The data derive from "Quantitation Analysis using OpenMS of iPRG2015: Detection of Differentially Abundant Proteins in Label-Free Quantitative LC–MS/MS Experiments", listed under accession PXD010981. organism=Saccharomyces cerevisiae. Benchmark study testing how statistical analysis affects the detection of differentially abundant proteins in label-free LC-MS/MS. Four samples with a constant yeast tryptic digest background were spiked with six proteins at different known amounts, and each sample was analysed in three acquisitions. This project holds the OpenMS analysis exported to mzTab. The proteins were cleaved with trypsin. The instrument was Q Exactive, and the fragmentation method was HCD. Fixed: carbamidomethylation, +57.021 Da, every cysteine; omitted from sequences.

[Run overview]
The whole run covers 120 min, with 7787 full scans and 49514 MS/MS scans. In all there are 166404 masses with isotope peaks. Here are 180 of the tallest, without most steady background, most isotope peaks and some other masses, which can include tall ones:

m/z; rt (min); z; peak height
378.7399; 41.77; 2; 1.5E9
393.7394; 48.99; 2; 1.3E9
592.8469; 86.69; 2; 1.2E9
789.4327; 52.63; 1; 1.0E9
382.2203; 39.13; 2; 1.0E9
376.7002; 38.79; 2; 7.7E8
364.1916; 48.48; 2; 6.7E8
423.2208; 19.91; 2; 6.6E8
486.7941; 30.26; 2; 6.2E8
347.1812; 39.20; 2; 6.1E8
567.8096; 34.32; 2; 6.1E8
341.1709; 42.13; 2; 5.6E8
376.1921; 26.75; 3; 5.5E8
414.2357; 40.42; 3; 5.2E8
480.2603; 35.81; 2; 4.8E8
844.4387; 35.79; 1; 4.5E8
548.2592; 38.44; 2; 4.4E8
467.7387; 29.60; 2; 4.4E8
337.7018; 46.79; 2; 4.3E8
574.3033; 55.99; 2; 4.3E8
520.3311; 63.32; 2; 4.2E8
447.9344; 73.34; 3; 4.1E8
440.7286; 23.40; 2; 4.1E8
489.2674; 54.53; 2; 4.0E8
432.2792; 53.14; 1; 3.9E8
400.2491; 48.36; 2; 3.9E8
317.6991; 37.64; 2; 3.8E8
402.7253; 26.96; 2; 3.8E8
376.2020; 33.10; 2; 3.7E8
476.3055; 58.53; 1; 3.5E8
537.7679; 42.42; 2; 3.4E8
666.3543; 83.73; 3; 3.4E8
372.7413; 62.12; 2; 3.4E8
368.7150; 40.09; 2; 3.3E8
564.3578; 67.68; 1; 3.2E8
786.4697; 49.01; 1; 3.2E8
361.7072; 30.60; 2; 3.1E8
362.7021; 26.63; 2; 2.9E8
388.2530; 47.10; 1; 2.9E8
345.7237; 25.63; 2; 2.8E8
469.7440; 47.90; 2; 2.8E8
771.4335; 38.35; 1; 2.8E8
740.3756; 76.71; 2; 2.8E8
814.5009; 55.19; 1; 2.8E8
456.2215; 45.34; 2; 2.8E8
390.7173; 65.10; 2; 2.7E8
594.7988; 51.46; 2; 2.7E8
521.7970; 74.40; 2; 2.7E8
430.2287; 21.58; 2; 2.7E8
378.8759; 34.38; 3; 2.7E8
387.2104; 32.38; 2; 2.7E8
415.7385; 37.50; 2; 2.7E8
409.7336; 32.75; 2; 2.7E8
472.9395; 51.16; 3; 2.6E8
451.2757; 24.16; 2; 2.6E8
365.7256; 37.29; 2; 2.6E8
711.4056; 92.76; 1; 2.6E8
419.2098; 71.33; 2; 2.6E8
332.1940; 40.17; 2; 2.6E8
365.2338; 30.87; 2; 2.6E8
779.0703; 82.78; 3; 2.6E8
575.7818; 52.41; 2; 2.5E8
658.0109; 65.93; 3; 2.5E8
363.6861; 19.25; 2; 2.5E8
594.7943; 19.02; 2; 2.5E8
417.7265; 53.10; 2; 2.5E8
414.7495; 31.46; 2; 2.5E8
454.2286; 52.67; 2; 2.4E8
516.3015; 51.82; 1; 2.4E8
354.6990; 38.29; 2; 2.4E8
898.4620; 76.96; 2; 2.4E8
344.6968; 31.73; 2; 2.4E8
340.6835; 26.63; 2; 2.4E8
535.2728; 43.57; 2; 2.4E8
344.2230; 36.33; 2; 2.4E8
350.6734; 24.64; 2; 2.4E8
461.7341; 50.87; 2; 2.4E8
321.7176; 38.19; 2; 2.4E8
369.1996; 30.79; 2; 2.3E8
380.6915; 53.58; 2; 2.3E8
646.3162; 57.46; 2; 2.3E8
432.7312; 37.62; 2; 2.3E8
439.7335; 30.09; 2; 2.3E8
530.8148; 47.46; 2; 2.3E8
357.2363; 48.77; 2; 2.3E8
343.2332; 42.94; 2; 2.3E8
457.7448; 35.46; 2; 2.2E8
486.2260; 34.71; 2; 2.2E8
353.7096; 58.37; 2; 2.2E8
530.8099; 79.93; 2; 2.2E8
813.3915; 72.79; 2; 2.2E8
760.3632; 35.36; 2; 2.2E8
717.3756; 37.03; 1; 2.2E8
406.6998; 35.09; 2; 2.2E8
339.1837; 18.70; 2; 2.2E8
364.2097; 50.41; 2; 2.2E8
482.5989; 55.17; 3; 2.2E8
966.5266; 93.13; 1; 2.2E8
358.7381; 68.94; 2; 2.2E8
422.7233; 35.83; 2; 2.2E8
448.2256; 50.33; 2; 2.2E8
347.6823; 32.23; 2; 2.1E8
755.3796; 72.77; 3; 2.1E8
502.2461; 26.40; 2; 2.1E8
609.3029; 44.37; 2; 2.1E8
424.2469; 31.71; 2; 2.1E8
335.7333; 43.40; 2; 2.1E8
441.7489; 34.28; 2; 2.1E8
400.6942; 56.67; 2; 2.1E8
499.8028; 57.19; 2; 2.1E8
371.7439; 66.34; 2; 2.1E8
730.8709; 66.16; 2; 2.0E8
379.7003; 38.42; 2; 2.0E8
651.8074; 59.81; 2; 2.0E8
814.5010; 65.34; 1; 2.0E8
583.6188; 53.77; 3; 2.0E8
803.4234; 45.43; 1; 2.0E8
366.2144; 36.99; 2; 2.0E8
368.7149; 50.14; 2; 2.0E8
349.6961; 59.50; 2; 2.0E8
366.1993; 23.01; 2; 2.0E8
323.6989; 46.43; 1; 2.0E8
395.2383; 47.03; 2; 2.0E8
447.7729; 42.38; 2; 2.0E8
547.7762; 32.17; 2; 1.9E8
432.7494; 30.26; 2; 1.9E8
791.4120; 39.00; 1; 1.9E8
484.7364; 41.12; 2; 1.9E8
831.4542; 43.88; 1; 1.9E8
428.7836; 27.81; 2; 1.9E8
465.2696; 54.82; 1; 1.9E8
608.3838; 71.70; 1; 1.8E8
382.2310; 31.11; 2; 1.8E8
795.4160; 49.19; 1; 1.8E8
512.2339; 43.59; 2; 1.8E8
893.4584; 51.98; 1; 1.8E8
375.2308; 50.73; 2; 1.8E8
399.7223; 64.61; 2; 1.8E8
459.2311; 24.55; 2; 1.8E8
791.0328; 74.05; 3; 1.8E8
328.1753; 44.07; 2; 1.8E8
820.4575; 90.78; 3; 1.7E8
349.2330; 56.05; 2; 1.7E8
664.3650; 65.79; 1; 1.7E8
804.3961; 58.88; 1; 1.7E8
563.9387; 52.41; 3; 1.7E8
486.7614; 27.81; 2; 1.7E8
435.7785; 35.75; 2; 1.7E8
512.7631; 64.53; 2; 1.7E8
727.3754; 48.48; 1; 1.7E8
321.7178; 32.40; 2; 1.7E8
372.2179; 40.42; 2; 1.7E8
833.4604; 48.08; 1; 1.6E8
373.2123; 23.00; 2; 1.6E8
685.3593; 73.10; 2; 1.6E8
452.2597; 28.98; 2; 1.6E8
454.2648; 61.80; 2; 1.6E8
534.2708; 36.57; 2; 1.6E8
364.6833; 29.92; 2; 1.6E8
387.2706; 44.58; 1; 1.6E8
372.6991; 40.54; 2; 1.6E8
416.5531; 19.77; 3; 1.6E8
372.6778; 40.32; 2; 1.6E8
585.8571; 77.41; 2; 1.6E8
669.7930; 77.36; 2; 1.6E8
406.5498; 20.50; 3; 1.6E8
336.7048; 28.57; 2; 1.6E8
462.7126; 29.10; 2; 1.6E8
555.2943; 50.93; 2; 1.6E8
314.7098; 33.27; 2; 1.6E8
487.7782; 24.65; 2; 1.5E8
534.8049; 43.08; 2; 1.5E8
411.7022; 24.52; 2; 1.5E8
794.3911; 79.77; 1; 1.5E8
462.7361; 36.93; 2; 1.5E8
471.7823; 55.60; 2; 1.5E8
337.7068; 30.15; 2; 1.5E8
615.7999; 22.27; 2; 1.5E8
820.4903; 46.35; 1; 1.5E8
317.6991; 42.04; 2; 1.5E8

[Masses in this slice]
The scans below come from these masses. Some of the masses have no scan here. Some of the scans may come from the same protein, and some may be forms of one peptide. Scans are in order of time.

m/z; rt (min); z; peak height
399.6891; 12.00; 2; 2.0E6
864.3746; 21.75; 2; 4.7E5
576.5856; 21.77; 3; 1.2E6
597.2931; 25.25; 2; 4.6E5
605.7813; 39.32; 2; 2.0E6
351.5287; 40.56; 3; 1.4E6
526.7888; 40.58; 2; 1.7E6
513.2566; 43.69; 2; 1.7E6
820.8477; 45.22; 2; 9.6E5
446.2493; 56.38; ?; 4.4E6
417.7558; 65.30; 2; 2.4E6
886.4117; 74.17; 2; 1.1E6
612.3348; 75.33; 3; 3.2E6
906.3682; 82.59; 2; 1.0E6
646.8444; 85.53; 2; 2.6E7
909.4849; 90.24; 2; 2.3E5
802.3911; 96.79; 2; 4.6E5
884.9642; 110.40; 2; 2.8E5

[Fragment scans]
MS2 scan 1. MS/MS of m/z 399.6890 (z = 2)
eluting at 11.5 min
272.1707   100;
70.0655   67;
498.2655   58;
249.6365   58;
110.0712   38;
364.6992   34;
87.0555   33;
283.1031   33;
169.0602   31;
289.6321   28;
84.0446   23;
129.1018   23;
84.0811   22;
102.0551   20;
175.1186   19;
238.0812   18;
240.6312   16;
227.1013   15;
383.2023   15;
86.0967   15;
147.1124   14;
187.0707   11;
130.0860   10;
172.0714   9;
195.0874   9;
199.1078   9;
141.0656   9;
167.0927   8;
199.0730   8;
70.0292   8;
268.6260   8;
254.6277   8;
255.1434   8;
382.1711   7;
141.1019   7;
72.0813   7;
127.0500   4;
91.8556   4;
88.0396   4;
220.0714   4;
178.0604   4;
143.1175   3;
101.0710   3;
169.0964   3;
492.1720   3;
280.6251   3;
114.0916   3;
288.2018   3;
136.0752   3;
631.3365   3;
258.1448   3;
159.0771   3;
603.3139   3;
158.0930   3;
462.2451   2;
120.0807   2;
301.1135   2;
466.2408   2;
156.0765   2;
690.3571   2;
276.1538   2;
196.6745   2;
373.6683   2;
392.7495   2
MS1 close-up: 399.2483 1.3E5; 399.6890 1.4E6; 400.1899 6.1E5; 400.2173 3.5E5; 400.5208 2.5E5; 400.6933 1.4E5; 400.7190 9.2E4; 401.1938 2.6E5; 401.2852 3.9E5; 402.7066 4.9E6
Likeliest peptide: EGNPEPR (0.85)
Protein: Dihydroorotate dehydrogenase (fumarate) (URA1, P28272)
Fragment assignments: immonium P at 70.0655, immonium E-H2O at 84.0446, immonium N at 87.0555, a1 at 102.0551, y1-NH3 at 158.0930, a2 at 159.0771, b2-H2O at 169.0602, GN internal at 172.0714, y1 at 175.1186, b2 at 187.0707, PE-CO internal at 199.1078, PE internal at 227.1013, y4-H2O^2+ at 240.6312, y4^2+ at 249.6365, y2-NH3 at 255.1434, y2 at 272.1707, b3-H2O at 283.1031, b3 at 301.1135, y3-H2O at 383.2023, y4 at 498.2655

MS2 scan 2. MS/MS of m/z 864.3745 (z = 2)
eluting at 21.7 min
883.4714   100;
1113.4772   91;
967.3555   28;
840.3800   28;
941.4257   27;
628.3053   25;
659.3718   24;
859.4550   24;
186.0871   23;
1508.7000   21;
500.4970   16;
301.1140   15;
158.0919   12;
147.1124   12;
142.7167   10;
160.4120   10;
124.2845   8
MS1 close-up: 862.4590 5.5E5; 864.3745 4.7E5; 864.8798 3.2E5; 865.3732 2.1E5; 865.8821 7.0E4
Likeliest peptide: NADTNVGDTPDHTQDK (0.90)
Protein: ATP-dependent RNA helicase DOB1 (MTR4, P47047)
Fragment assignments: y1 at 147.1124, a2 at 158.0919, b2 at 186.0871, b3 at 301.1140, y5 at 628.3053, y7 at 840.3800, y8 at 941.4257, y10 at 1113.4772

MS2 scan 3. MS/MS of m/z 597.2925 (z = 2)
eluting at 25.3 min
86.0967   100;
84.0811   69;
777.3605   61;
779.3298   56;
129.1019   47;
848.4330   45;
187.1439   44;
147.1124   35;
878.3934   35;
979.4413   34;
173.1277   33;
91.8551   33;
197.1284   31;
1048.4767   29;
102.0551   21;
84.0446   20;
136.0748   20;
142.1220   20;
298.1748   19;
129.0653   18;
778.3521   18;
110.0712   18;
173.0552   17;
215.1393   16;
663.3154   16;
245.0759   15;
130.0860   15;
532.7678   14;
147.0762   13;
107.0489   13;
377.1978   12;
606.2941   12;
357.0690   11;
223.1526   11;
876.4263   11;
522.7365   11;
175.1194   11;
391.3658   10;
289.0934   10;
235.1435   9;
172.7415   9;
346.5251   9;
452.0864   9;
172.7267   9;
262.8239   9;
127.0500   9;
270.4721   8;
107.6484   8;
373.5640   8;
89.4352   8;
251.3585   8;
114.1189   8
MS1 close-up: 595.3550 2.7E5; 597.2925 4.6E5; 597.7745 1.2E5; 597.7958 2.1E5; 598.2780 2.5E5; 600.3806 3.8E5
Likeliest peptide: LTTVNCQTEK (0.85)
Protein: Pre-mRNA-processing factor 31 (PRP31, P49704)
Fragment assignments: immonium E-H2O at 84.0446, immonium K-NH3 at 84.0811, immonium L/I at 86.0967, immonium E at 102.0551, y1-H2O at 129.1019, y1-NH3 at 130.0860, y1 at 147.1124, a2 at 187.1439, b2-H2O at 197.1284, b2 at 215.1393, b3-H2O at 298.1748, y3 at 377.1978, y6 at 779.3298, y7 at 878.3934, y8 at 979.4413

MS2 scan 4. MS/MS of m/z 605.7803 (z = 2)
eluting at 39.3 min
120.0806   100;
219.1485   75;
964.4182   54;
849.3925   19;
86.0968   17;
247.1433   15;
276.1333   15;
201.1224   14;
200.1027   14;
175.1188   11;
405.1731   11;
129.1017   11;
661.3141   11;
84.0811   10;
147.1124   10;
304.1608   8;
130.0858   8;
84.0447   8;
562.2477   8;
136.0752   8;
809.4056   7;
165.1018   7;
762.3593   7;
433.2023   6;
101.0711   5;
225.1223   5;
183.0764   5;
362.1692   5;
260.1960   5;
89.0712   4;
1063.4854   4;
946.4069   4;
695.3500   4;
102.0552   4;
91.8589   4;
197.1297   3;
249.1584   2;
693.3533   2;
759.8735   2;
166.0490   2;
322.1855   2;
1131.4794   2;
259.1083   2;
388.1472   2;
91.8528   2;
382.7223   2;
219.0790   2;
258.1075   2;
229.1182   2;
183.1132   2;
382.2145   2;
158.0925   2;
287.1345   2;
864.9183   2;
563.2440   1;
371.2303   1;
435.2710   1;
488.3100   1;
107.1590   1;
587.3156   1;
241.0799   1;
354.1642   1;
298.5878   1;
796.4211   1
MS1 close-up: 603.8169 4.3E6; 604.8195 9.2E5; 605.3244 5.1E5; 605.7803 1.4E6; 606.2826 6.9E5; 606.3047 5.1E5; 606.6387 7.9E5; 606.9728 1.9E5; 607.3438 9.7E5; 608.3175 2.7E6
Likeliest peptide: FVDSTVEEER (0.99)
Protein: Uncharacterized protein YMR196W (YMR196W, Q04336)
Fragment assignments: immonium E-H2O at 84.0447, immonium E at 102.0552, immonium F at 120.0806, y1-NH3 at 158.0925, y1 at 175.1188, TV-H2O internal at 183.1132, TV internal at 201.1224, a2 at 219.1485, VE internal at 229.1182, b2 at 247.1433, y2-NH3 at 287.1345, y2 at 304.1608, b3 at 362.1692, y3 at 433.2023, y4 at 562.2477, y5 at 661.3141, y6 at 762.3593, y7 at 849.3925, y8-H2O at 946.4069, y8 at 964.4182, y9 at 1063.4854

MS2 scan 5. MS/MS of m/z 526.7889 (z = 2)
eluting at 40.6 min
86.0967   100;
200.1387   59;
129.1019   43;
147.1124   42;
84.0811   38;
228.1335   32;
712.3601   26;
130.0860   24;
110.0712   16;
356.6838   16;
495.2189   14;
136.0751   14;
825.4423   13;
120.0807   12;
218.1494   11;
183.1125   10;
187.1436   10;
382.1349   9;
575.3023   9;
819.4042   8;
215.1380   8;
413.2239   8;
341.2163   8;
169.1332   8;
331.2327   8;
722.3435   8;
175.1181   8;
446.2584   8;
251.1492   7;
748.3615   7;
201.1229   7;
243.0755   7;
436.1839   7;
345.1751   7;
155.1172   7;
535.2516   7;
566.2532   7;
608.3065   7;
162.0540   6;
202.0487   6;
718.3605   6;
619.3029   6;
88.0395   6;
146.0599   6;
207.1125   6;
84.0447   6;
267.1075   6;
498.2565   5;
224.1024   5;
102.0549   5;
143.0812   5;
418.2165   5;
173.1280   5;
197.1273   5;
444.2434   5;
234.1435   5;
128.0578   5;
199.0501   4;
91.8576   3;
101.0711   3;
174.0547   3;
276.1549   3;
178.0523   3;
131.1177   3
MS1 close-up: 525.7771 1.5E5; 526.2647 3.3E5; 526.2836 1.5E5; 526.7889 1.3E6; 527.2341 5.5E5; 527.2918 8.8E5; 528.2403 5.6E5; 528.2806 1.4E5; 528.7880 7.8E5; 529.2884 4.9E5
Likeliest peptide: NLIHEDIAK (0.99)
Protein: Guanine nucleotide-binding protein alpha-1 subunit (GPA1, P08539)
Fragment assignments: immonium E-H2O at 84.0447, immonium K-NH3 at 84.0811, immonium L/I at 86.0967, immonium D at 88.0395, immonium E at 102.0549, immonium H at 110.0712, y1-H2O at 129.1019, y1-NH3 at 130.0860, y1 at 147.1124, a2 at 200.1387, y2-NH3 at 201.1229, y2 at 218.1494, b2 at 228.1335, IH internal at 251.1492, HE internal at 267.1075, y3 at 331.2327, b3 at 341.2163, y6^2+ at 356.6838, HED internal at 382.1349, y7^2+ at 413.2239, b7^2+ at 418.2165, y4 at 446.2584, IHED internal at 495.2189, y5 at 575.3023, y6 at 712.3601, b6 at 722.3435, y7 at 825.4423

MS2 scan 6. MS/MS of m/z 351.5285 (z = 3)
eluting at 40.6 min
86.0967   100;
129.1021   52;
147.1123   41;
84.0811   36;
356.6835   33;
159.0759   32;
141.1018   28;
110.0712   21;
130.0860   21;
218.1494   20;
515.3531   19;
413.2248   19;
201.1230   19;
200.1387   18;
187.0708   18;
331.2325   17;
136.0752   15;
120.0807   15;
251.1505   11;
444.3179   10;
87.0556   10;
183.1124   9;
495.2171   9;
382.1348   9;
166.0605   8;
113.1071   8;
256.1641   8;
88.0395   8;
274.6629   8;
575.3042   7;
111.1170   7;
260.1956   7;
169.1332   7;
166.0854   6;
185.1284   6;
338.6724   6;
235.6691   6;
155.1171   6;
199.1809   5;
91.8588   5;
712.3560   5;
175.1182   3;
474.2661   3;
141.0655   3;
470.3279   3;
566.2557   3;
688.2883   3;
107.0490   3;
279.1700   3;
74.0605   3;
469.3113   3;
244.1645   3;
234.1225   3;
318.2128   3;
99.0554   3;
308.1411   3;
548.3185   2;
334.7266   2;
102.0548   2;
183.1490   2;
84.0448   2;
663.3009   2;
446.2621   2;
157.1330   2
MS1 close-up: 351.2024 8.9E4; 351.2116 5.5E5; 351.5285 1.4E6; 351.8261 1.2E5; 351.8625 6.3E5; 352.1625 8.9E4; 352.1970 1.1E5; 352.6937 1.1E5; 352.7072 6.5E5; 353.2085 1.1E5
Same neutral mass as scan 5, at another charge and at about the same time. Recurring here: scan 5's y1, y2, y3, y4, y5, y6, y6^2+ and y7^2+.
Likeliest peptide: NLIHEDIAK (0.99)
Protein: Guanine nucleotide-binding protein alpha-1 subunit (GPA1, P08539)
Fragment assignments: y1^2+ at 74.0605, immonium E-H2O at 84.0448, immonium K-NH3 at 84.0811, immonium L/I at 86.0967, a1 at 87.0556, immonium D at 88.0395, immonium E at 102.0548, immonium H at 110.0712, y1-H2O at 129.1021, y1-NH3 at 130.0860, y1 at 147.1123, IA-CO internal at 157.1330, IA internal at 185.1284, a2 at 200.1387, y2-NH3 at 201.1230, y2 at 218.1494, IH internal at 251.1505, y3 at 331.2325, y6^2+ at 356.6835, HED internal at 382.1348, y7^2+ at 413.2248, y4 at 446.2621, IHED internal at 495.2171, y5 at 575.3042, y6 at 712.3560

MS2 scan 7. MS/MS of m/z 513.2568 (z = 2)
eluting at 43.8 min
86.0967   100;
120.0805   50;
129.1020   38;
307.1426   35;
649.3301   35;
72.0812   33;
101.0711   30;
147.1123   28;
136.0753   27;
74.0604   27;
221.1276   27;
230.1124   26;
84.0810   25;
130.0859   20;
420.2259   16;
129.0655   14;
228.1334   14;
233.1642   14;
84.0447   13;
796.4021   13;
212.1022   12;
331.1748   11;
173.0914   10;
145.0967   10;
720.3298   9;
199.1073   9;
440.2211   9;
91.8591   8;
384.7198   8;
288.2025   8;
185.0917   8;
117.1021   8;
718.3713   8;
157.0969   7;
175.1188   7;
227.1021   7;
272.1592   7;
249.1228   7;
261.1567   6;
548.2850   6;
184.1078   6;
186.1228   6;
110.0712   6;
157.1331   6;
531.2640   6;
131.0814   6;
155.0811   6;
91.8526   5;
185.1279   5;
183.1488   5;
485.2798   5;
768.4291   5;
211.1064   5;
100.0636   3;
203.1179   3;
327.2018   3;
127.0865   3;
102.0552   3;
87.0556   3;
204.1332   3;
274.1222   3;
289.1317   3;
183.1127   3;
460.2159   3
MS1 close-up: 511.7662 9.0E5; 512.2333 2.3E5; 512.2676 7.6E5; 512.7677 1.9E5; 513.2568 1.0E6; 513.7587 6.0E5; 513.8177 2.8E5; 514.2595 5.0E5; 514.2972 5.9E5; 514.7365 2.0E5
Likeliest peptide: GATFTQICK (0.99)
Protein: ATP-dependent RNA helicase DOB1 (MTR4, P47047)
Fragment assignments: immonium T at 74.0604, immonium Q-NH3 at 84.0447, immonium K-NH3 at 84.0810, immonium L/I at 86.0967, a2 at 101.0711, immonium F at 120.0805, b2 at 129.0655, y1-H2O at 129.1020, y1-NH3 at 130.0859, AT-CO internal at 145.0967, y1 at 147.1123, AT-H2O internal at 155.0811, AT internal at 173.0914, b3-H2O at 212.1022, TF-CO internal at 221.1276, b3 at 230.1124, TF internal at 249.1228, IC internal at 274.1222, y2-H2O at 289.1317, y2 at 307.1426, y3 at 420.2259, y7-H2O^2+ at 440.2211, b5-H2O at 460.2159, y4 at 548.2850, y5 at 649.3301, y6 at 796.4021

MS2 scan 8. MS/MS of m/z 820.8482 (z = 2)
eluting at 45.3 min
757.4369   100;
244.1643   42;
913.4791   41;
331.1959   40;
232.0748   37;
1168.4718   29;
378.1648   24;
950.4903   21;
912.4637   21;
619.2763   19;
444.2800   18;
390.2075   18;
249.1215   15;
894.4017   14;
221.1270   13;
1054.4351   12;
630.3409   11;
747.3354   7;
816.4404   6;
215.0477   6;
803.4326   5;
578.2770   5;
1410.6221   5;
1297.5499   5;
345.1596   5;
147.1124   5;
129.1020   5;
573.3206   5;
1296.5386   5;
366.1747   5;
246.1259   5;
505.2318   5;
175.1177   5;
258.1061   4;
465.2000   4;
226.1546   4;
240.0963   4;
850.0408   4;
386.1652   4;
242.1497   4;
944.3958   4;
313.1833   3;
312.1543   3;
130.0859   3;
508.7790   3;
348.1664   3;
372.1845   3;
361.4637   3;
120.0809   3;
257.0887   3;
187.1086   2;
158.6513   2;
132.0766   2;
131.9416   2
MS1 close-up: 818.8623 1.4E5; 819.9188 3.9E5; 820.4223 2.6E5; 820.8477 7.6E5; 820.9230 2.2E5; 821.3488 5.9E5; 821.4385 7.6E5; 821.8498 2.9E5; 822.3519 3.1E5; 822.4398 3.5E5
Likeliest peptide: ACLQNCFQNDTNR (0.99)
Protein: Exocyst complex component SEC5 (SEC5, P89102)
Fragment assignments: immonium F at 120.0809, y1 at 175.1177, b2 at 232.0748, b3 at 345.1596, y3 at 390.2075, y4 at 505.2318, y5 at 619.2763, y6 at 747.3354, y7 at 894.4017, y8 at 1054.4351, y9 at 1168.4718, y10 at 1296.5386, y10 iso1 at 1297.5499

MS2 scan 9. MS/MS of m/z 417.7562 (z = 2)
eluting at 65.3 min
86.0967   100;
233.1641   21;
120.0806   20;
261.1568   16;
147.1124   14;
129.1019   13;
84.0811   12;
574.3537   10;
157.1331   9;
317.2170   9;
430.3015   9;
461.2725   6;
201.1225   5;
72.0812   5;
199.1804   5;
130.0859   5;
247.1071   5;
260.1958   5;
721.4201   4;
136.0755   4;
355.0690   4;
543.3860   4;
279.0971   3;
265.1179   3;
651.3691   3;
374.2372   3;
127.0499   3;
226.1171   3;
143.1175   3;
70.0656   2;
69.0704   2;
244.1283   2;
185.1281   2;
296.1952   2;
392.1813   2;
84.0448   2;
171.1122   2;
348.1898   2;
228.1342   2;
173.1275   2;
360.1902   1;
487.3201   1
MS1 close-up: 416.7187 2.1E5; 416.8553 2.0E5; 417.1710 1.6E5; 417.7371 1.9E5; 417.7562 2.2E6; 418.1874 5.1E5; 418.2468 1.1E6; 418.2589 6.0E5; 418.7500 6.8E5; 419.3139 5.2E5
Likeliest peptide: IFLSLNK (0.99)
Protein: Guanine nucleotide-binding protein alpha-1 subunit (GPA1, P08539)
Fragment assignments: immonium K-NH3 at 84.0811, immonium L/I at 86.0967, immonium F at 120.0806, y1-H2O at 129.1019, y1-NH3 at 130.0859, y1 at 147.1124, LS-CO internal at 173.1275, LS internal at 201.1225, LN internal at 228.1342, a2 at 233.1641, y2-NH3 at 244.1283, b2 at 261.1568, FLS internal at 348.1898, b3 at 374.2372, b4 at 461.2725, b5 at 574.3537, y6 at 721.4201

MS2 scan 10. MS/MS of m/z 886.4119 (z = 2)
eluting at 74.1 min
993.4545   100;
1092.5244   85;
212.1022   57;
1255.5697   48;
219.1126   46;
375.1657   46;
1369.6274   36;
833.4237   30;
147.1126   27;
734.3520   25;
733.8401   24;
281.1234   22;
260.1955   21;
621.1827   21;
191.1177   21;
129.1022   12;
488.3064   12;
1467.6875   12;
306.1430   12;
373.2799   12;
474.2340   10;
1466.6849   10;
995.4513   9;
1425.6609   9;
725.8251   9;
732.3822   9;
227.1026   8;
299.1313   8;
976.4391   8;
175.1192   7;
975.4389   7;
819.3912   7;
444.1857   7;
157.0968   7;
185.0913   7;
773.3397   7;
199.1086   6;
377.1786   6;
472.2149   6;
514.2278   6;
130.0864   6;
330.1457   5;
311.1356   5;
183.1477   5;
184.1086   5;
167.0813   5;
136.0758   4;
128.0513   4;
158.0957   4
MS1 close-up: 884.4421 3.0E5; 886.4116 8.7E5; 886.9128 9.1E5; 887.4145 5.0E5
Likeliest peptide: FASPNYVCTDEDILK (0.99)
Protein: Guanine nucleotide-binding protein alpha-1 subunit (GPA1, P08539)
Fragment assignments: y1-H2O at 129.1022, y1-NH3 at 130.0864, immonium Y at 136.0758, y1 at 147.1126, SP-CO internal at 157.0968, SP-H2O internal at 167.0813, PN-CO internal at 184.1086, SP internal at 185.0913, a2 at 191.1177, PN internal at 212.1022, b2 at 219.1126, y2 at 260.1955, b3 at 306.1430, y3 at 373.2799, PNY internal at 375.1657, NYV internal at 377.1786, PNYV internal at 474.2340, y4 at 488.3064, y6 at 732.3822, y12^2+ at 733.8401, y7 at 833.4237, y8-H2O at 975.4389, y8-H2O iso1 at 976.4391, y8 at 993.4545, y9 at 1092.5244, y11 at 1369.6274, y12 at 1466.6849, y12 iso1 at 1467.6875

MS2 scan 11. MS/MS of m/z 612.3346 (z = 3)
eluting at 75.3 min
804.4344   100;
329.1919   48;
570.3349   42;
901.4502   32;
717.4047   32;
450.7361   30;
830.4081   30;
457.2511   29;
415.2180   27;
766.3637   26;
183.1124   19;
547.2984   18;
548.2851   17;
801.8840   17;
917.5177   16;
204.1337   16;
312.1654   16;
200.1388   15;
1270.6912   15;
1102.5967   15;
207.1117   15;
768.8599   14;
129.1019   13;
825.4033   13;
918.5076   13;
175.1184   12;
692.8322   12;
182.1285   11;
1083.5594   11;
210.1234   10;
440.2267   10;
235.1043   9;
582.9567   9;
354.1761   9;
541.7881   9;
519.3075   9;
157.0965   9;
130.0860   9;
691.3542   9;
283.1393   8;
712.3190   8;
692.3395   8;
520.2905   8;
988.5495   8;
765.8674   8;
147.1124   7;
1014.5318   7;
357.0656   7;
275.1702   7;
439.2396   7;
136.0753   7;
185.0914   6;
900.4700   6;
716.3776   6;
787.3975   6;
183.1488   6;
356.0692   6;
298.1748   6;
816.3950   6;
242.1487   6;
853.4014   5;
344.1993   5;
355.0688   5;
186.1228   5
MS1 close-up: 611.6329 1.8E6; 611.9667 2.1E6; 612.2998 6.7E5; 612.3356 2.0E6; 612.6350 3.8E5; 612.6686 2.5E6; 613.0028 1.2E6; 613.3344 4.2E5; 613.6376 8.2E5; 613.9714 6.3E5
Likeliest peptide: QVVTHPANALSFLQPGR (0.99)
Protein: ATP-dependent RNA helicase DOB1 (MTR4, P47047)
Fragment assignments: y1 at 175.1184, a2 at 200.1388, b2-H2O at 210.1234, LQ internal at 242.1487, PAN internal at 283.1393, y3-NH3 at 312.1654, y3 at 329.1919, PANA internal at 354.1761, b8-H2O^2+ at 415.2180, y4-H2O at 439.2396, y4-NH3 at 440.2267, b9-H2O^2+ at 450.7361, y4 at 457.2511, b5-H2O at 547.2984, b5-NH3 at 548.2851, y5 at 570.3349, b7-NH3 at 716.3776, y6 at 717.4047, y7 at 804.4344, b8-NH3 at 830.4081, b9-H2O at 900.4700, b9-NH3 at 901.4502, y8 at 917.5177, y9 at 988.5495, b10-NH3 at 1014.5318, y10 at 1102.5967, y12 at 1270.6912

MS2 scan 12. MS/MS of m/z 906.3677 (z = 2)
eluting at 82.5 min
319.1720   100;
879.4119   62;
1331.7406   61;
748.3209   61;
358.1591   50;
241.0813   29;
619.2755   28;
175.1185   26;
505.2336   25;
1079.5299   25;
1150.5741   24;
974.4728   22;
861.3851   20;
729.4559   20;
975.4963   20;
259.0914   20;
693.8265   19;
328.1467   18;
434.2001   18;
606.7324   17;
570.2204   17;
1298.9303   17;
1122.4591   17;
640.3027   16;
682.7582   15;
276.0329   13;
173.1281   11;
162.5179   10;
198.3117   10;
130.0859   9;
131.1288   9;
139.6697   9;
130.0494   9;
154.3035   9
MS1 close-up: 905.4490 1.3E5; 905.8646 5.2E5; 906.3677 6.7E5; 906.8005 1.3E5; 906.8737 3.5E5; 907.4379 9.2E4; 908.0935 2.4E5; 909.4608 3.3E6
Likeliest peptide: no reliable match

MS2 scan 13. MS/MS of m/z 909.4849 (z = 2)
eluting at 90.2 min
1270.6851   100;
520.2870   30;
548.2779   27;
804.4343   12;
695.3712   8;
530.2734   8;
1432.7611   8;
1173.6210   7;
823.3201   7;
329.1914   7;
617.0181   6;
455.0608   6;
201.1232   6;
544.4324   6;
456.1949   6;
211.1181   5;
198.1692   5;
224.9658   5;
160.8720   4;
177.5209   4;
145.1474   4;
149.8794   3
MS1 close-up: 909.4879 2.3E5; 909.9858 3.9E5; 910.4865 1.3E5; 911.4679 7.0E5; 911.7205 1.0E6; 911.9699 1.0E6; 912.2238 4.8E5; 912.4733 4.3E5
Relative to scan 11, this peptide measures about 17.03 Da lighter. Recurring here: scan 11's y3, y7 and y12.
Likeliest peptide: [Gln->pyro-Glu]-QVVTHPANALSFLQPGR (0.90)
Protein: ATP-dependent RNA helicase DOB1 (MTR4, P47047)
Fragment assignments: VT internal at 201.1232, y3 at 329.1914, a5 at 520.2870, b5-H2O at 530.2734, b5 at 548.2779, y13-H2O^2+ at 695.3712, y7 at 804.4343, y11 at 1173.6210, y12 at 1270.6851

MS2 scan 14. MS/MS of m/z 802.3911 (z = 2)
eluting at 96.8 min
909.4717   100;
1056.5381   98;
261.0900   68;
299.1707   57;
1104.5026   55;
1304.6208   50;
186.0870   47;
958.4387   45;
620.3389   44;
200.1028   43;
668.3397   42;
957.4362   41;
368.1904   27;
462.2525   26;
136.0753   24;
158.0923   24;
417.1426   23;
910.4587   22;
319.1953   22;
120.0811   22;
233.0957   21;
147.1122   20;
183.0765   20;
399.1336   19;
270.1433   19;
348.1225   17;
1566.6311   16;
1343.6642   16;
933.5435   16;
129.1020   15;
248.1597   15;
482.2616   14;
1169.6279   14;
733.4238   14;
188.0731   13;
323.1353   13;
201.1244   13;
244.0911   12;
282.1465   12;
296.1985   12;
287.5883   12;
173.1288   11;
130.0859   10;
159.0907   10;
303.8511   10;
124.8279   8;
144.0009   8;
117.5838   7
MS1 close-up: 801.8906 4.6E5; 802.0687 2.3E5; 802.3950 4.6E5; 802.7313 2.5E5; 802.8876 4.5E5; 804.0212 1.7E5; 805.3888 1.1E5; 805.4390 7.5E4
Likeliest peptide: MESSIFGNYLSDLK (0.90)
Protein: Exocyst complex component SEC5 (SEC5, P89102)
Fragment assignments: immonium F at 120.0811, y1-H2O at 129.1020, y1-NH3 at 130.0859, immonium Y at 136.0753, y1 at 147.1122, a2 at 233.0957, b2 at 261.0900, b3 at 348.1225, b4-H2O at 417.1426, y4 at 462.2525, y8 at 909.4717, y9 at 1056.5381, y10 at 1169.6279, y12 at 1343.6642
Likely interfering peptide: NALSLFSSDWYATK (2+), giving b2 at 186.0870, y2 at 248.1597, b3 at 299.1707, y3 at 319.1953, y4 at 482.2616, y5 at 668.3397, y8 at 957.4362, y9 at 1104.5026, y11 at 1304.6208

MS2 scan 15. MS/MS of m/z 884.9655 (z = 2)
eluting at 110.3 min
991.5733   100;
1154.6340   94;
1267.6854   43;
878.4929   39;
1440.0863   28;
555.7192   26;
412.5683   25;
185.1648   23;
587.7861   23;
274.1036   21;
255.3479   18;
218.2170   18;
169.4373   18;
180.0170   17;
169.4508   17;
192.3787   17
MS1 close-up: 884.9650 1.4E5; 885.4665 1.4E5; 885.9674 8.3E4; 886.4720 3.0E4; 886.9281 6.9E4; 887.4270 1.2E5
Likeliest peptide: IDSGELYIAPQLFFR (0.60)
Protein: Uncharacterized protein YMR196W (YMR196W, Q04336), if the peptide is right
Fragment assignments: SGE internal at 274.1036, y7 at 878.4929, y8 at 991.5733, y9 at 1154.6340

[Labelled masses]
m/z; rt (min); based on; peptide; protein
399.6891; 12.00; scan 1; EGNPEPR; URA1
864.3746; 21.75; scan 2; NADTNVGDTPDHTQDK; MTR4
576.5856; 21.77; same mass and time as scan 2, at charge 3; NADTNVGDTPDHTQDK; MTR4
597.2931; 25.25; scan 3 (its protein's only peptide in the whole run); LTTVNCQTEK; PRP31 (rests on one peptide)
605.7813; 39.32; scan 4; FVDSTVEEER; YMR196W
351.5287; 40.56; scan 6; NLIHEDIAK; GPA1
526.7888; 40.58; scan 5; NLIHEDIAK; GPA1
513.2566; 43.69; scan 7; GATFTQICK; MTR4
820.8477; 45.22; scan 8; ACLQNCFQNDTNR; SEC5
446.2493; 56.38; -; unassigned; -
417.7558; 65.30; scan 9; IFLSLNK; GPA1
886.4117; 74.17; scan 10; FASPNYVCTDEDILK; GPA1
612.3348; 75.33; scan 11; QVVTHPANALSFLQPGR; MTR4
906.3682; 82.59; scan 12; unassigned; -
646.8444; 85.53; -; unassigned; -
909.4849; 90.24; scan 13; [Gln->pyro-Glu]-QVVTHPANALSFLQPGR; MTR4
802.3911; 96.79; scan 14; MESSIFGNYLSDLK; SEC5
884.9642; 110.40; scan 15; IDSGELYIAPQLFFR (uncertain); YMR196W, if the peptide is right

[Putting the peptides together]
- Scans 2, 7, 11 and 13: 3 peptides of ATP-dependent RNA helicase DOB1 (MTR4, P47047). These scans cover residues 26-41, 662-678 and 1007-1015 of its 1073 residues.
- Scans 5, 6, 9 and 10: 3 peptides of Guanine nucleotide-binding protein alpha-1 subunit (GPA1, P08539). These scans cover residues 235-243, 281-295 and 426-432 of its 472 residues.
- Scans 8 and 14: 2 peptides of Exocyst complex component SEC5 (SEC5, P89102). These scans cover residues 808-821 and 932-944 of its 971 residues.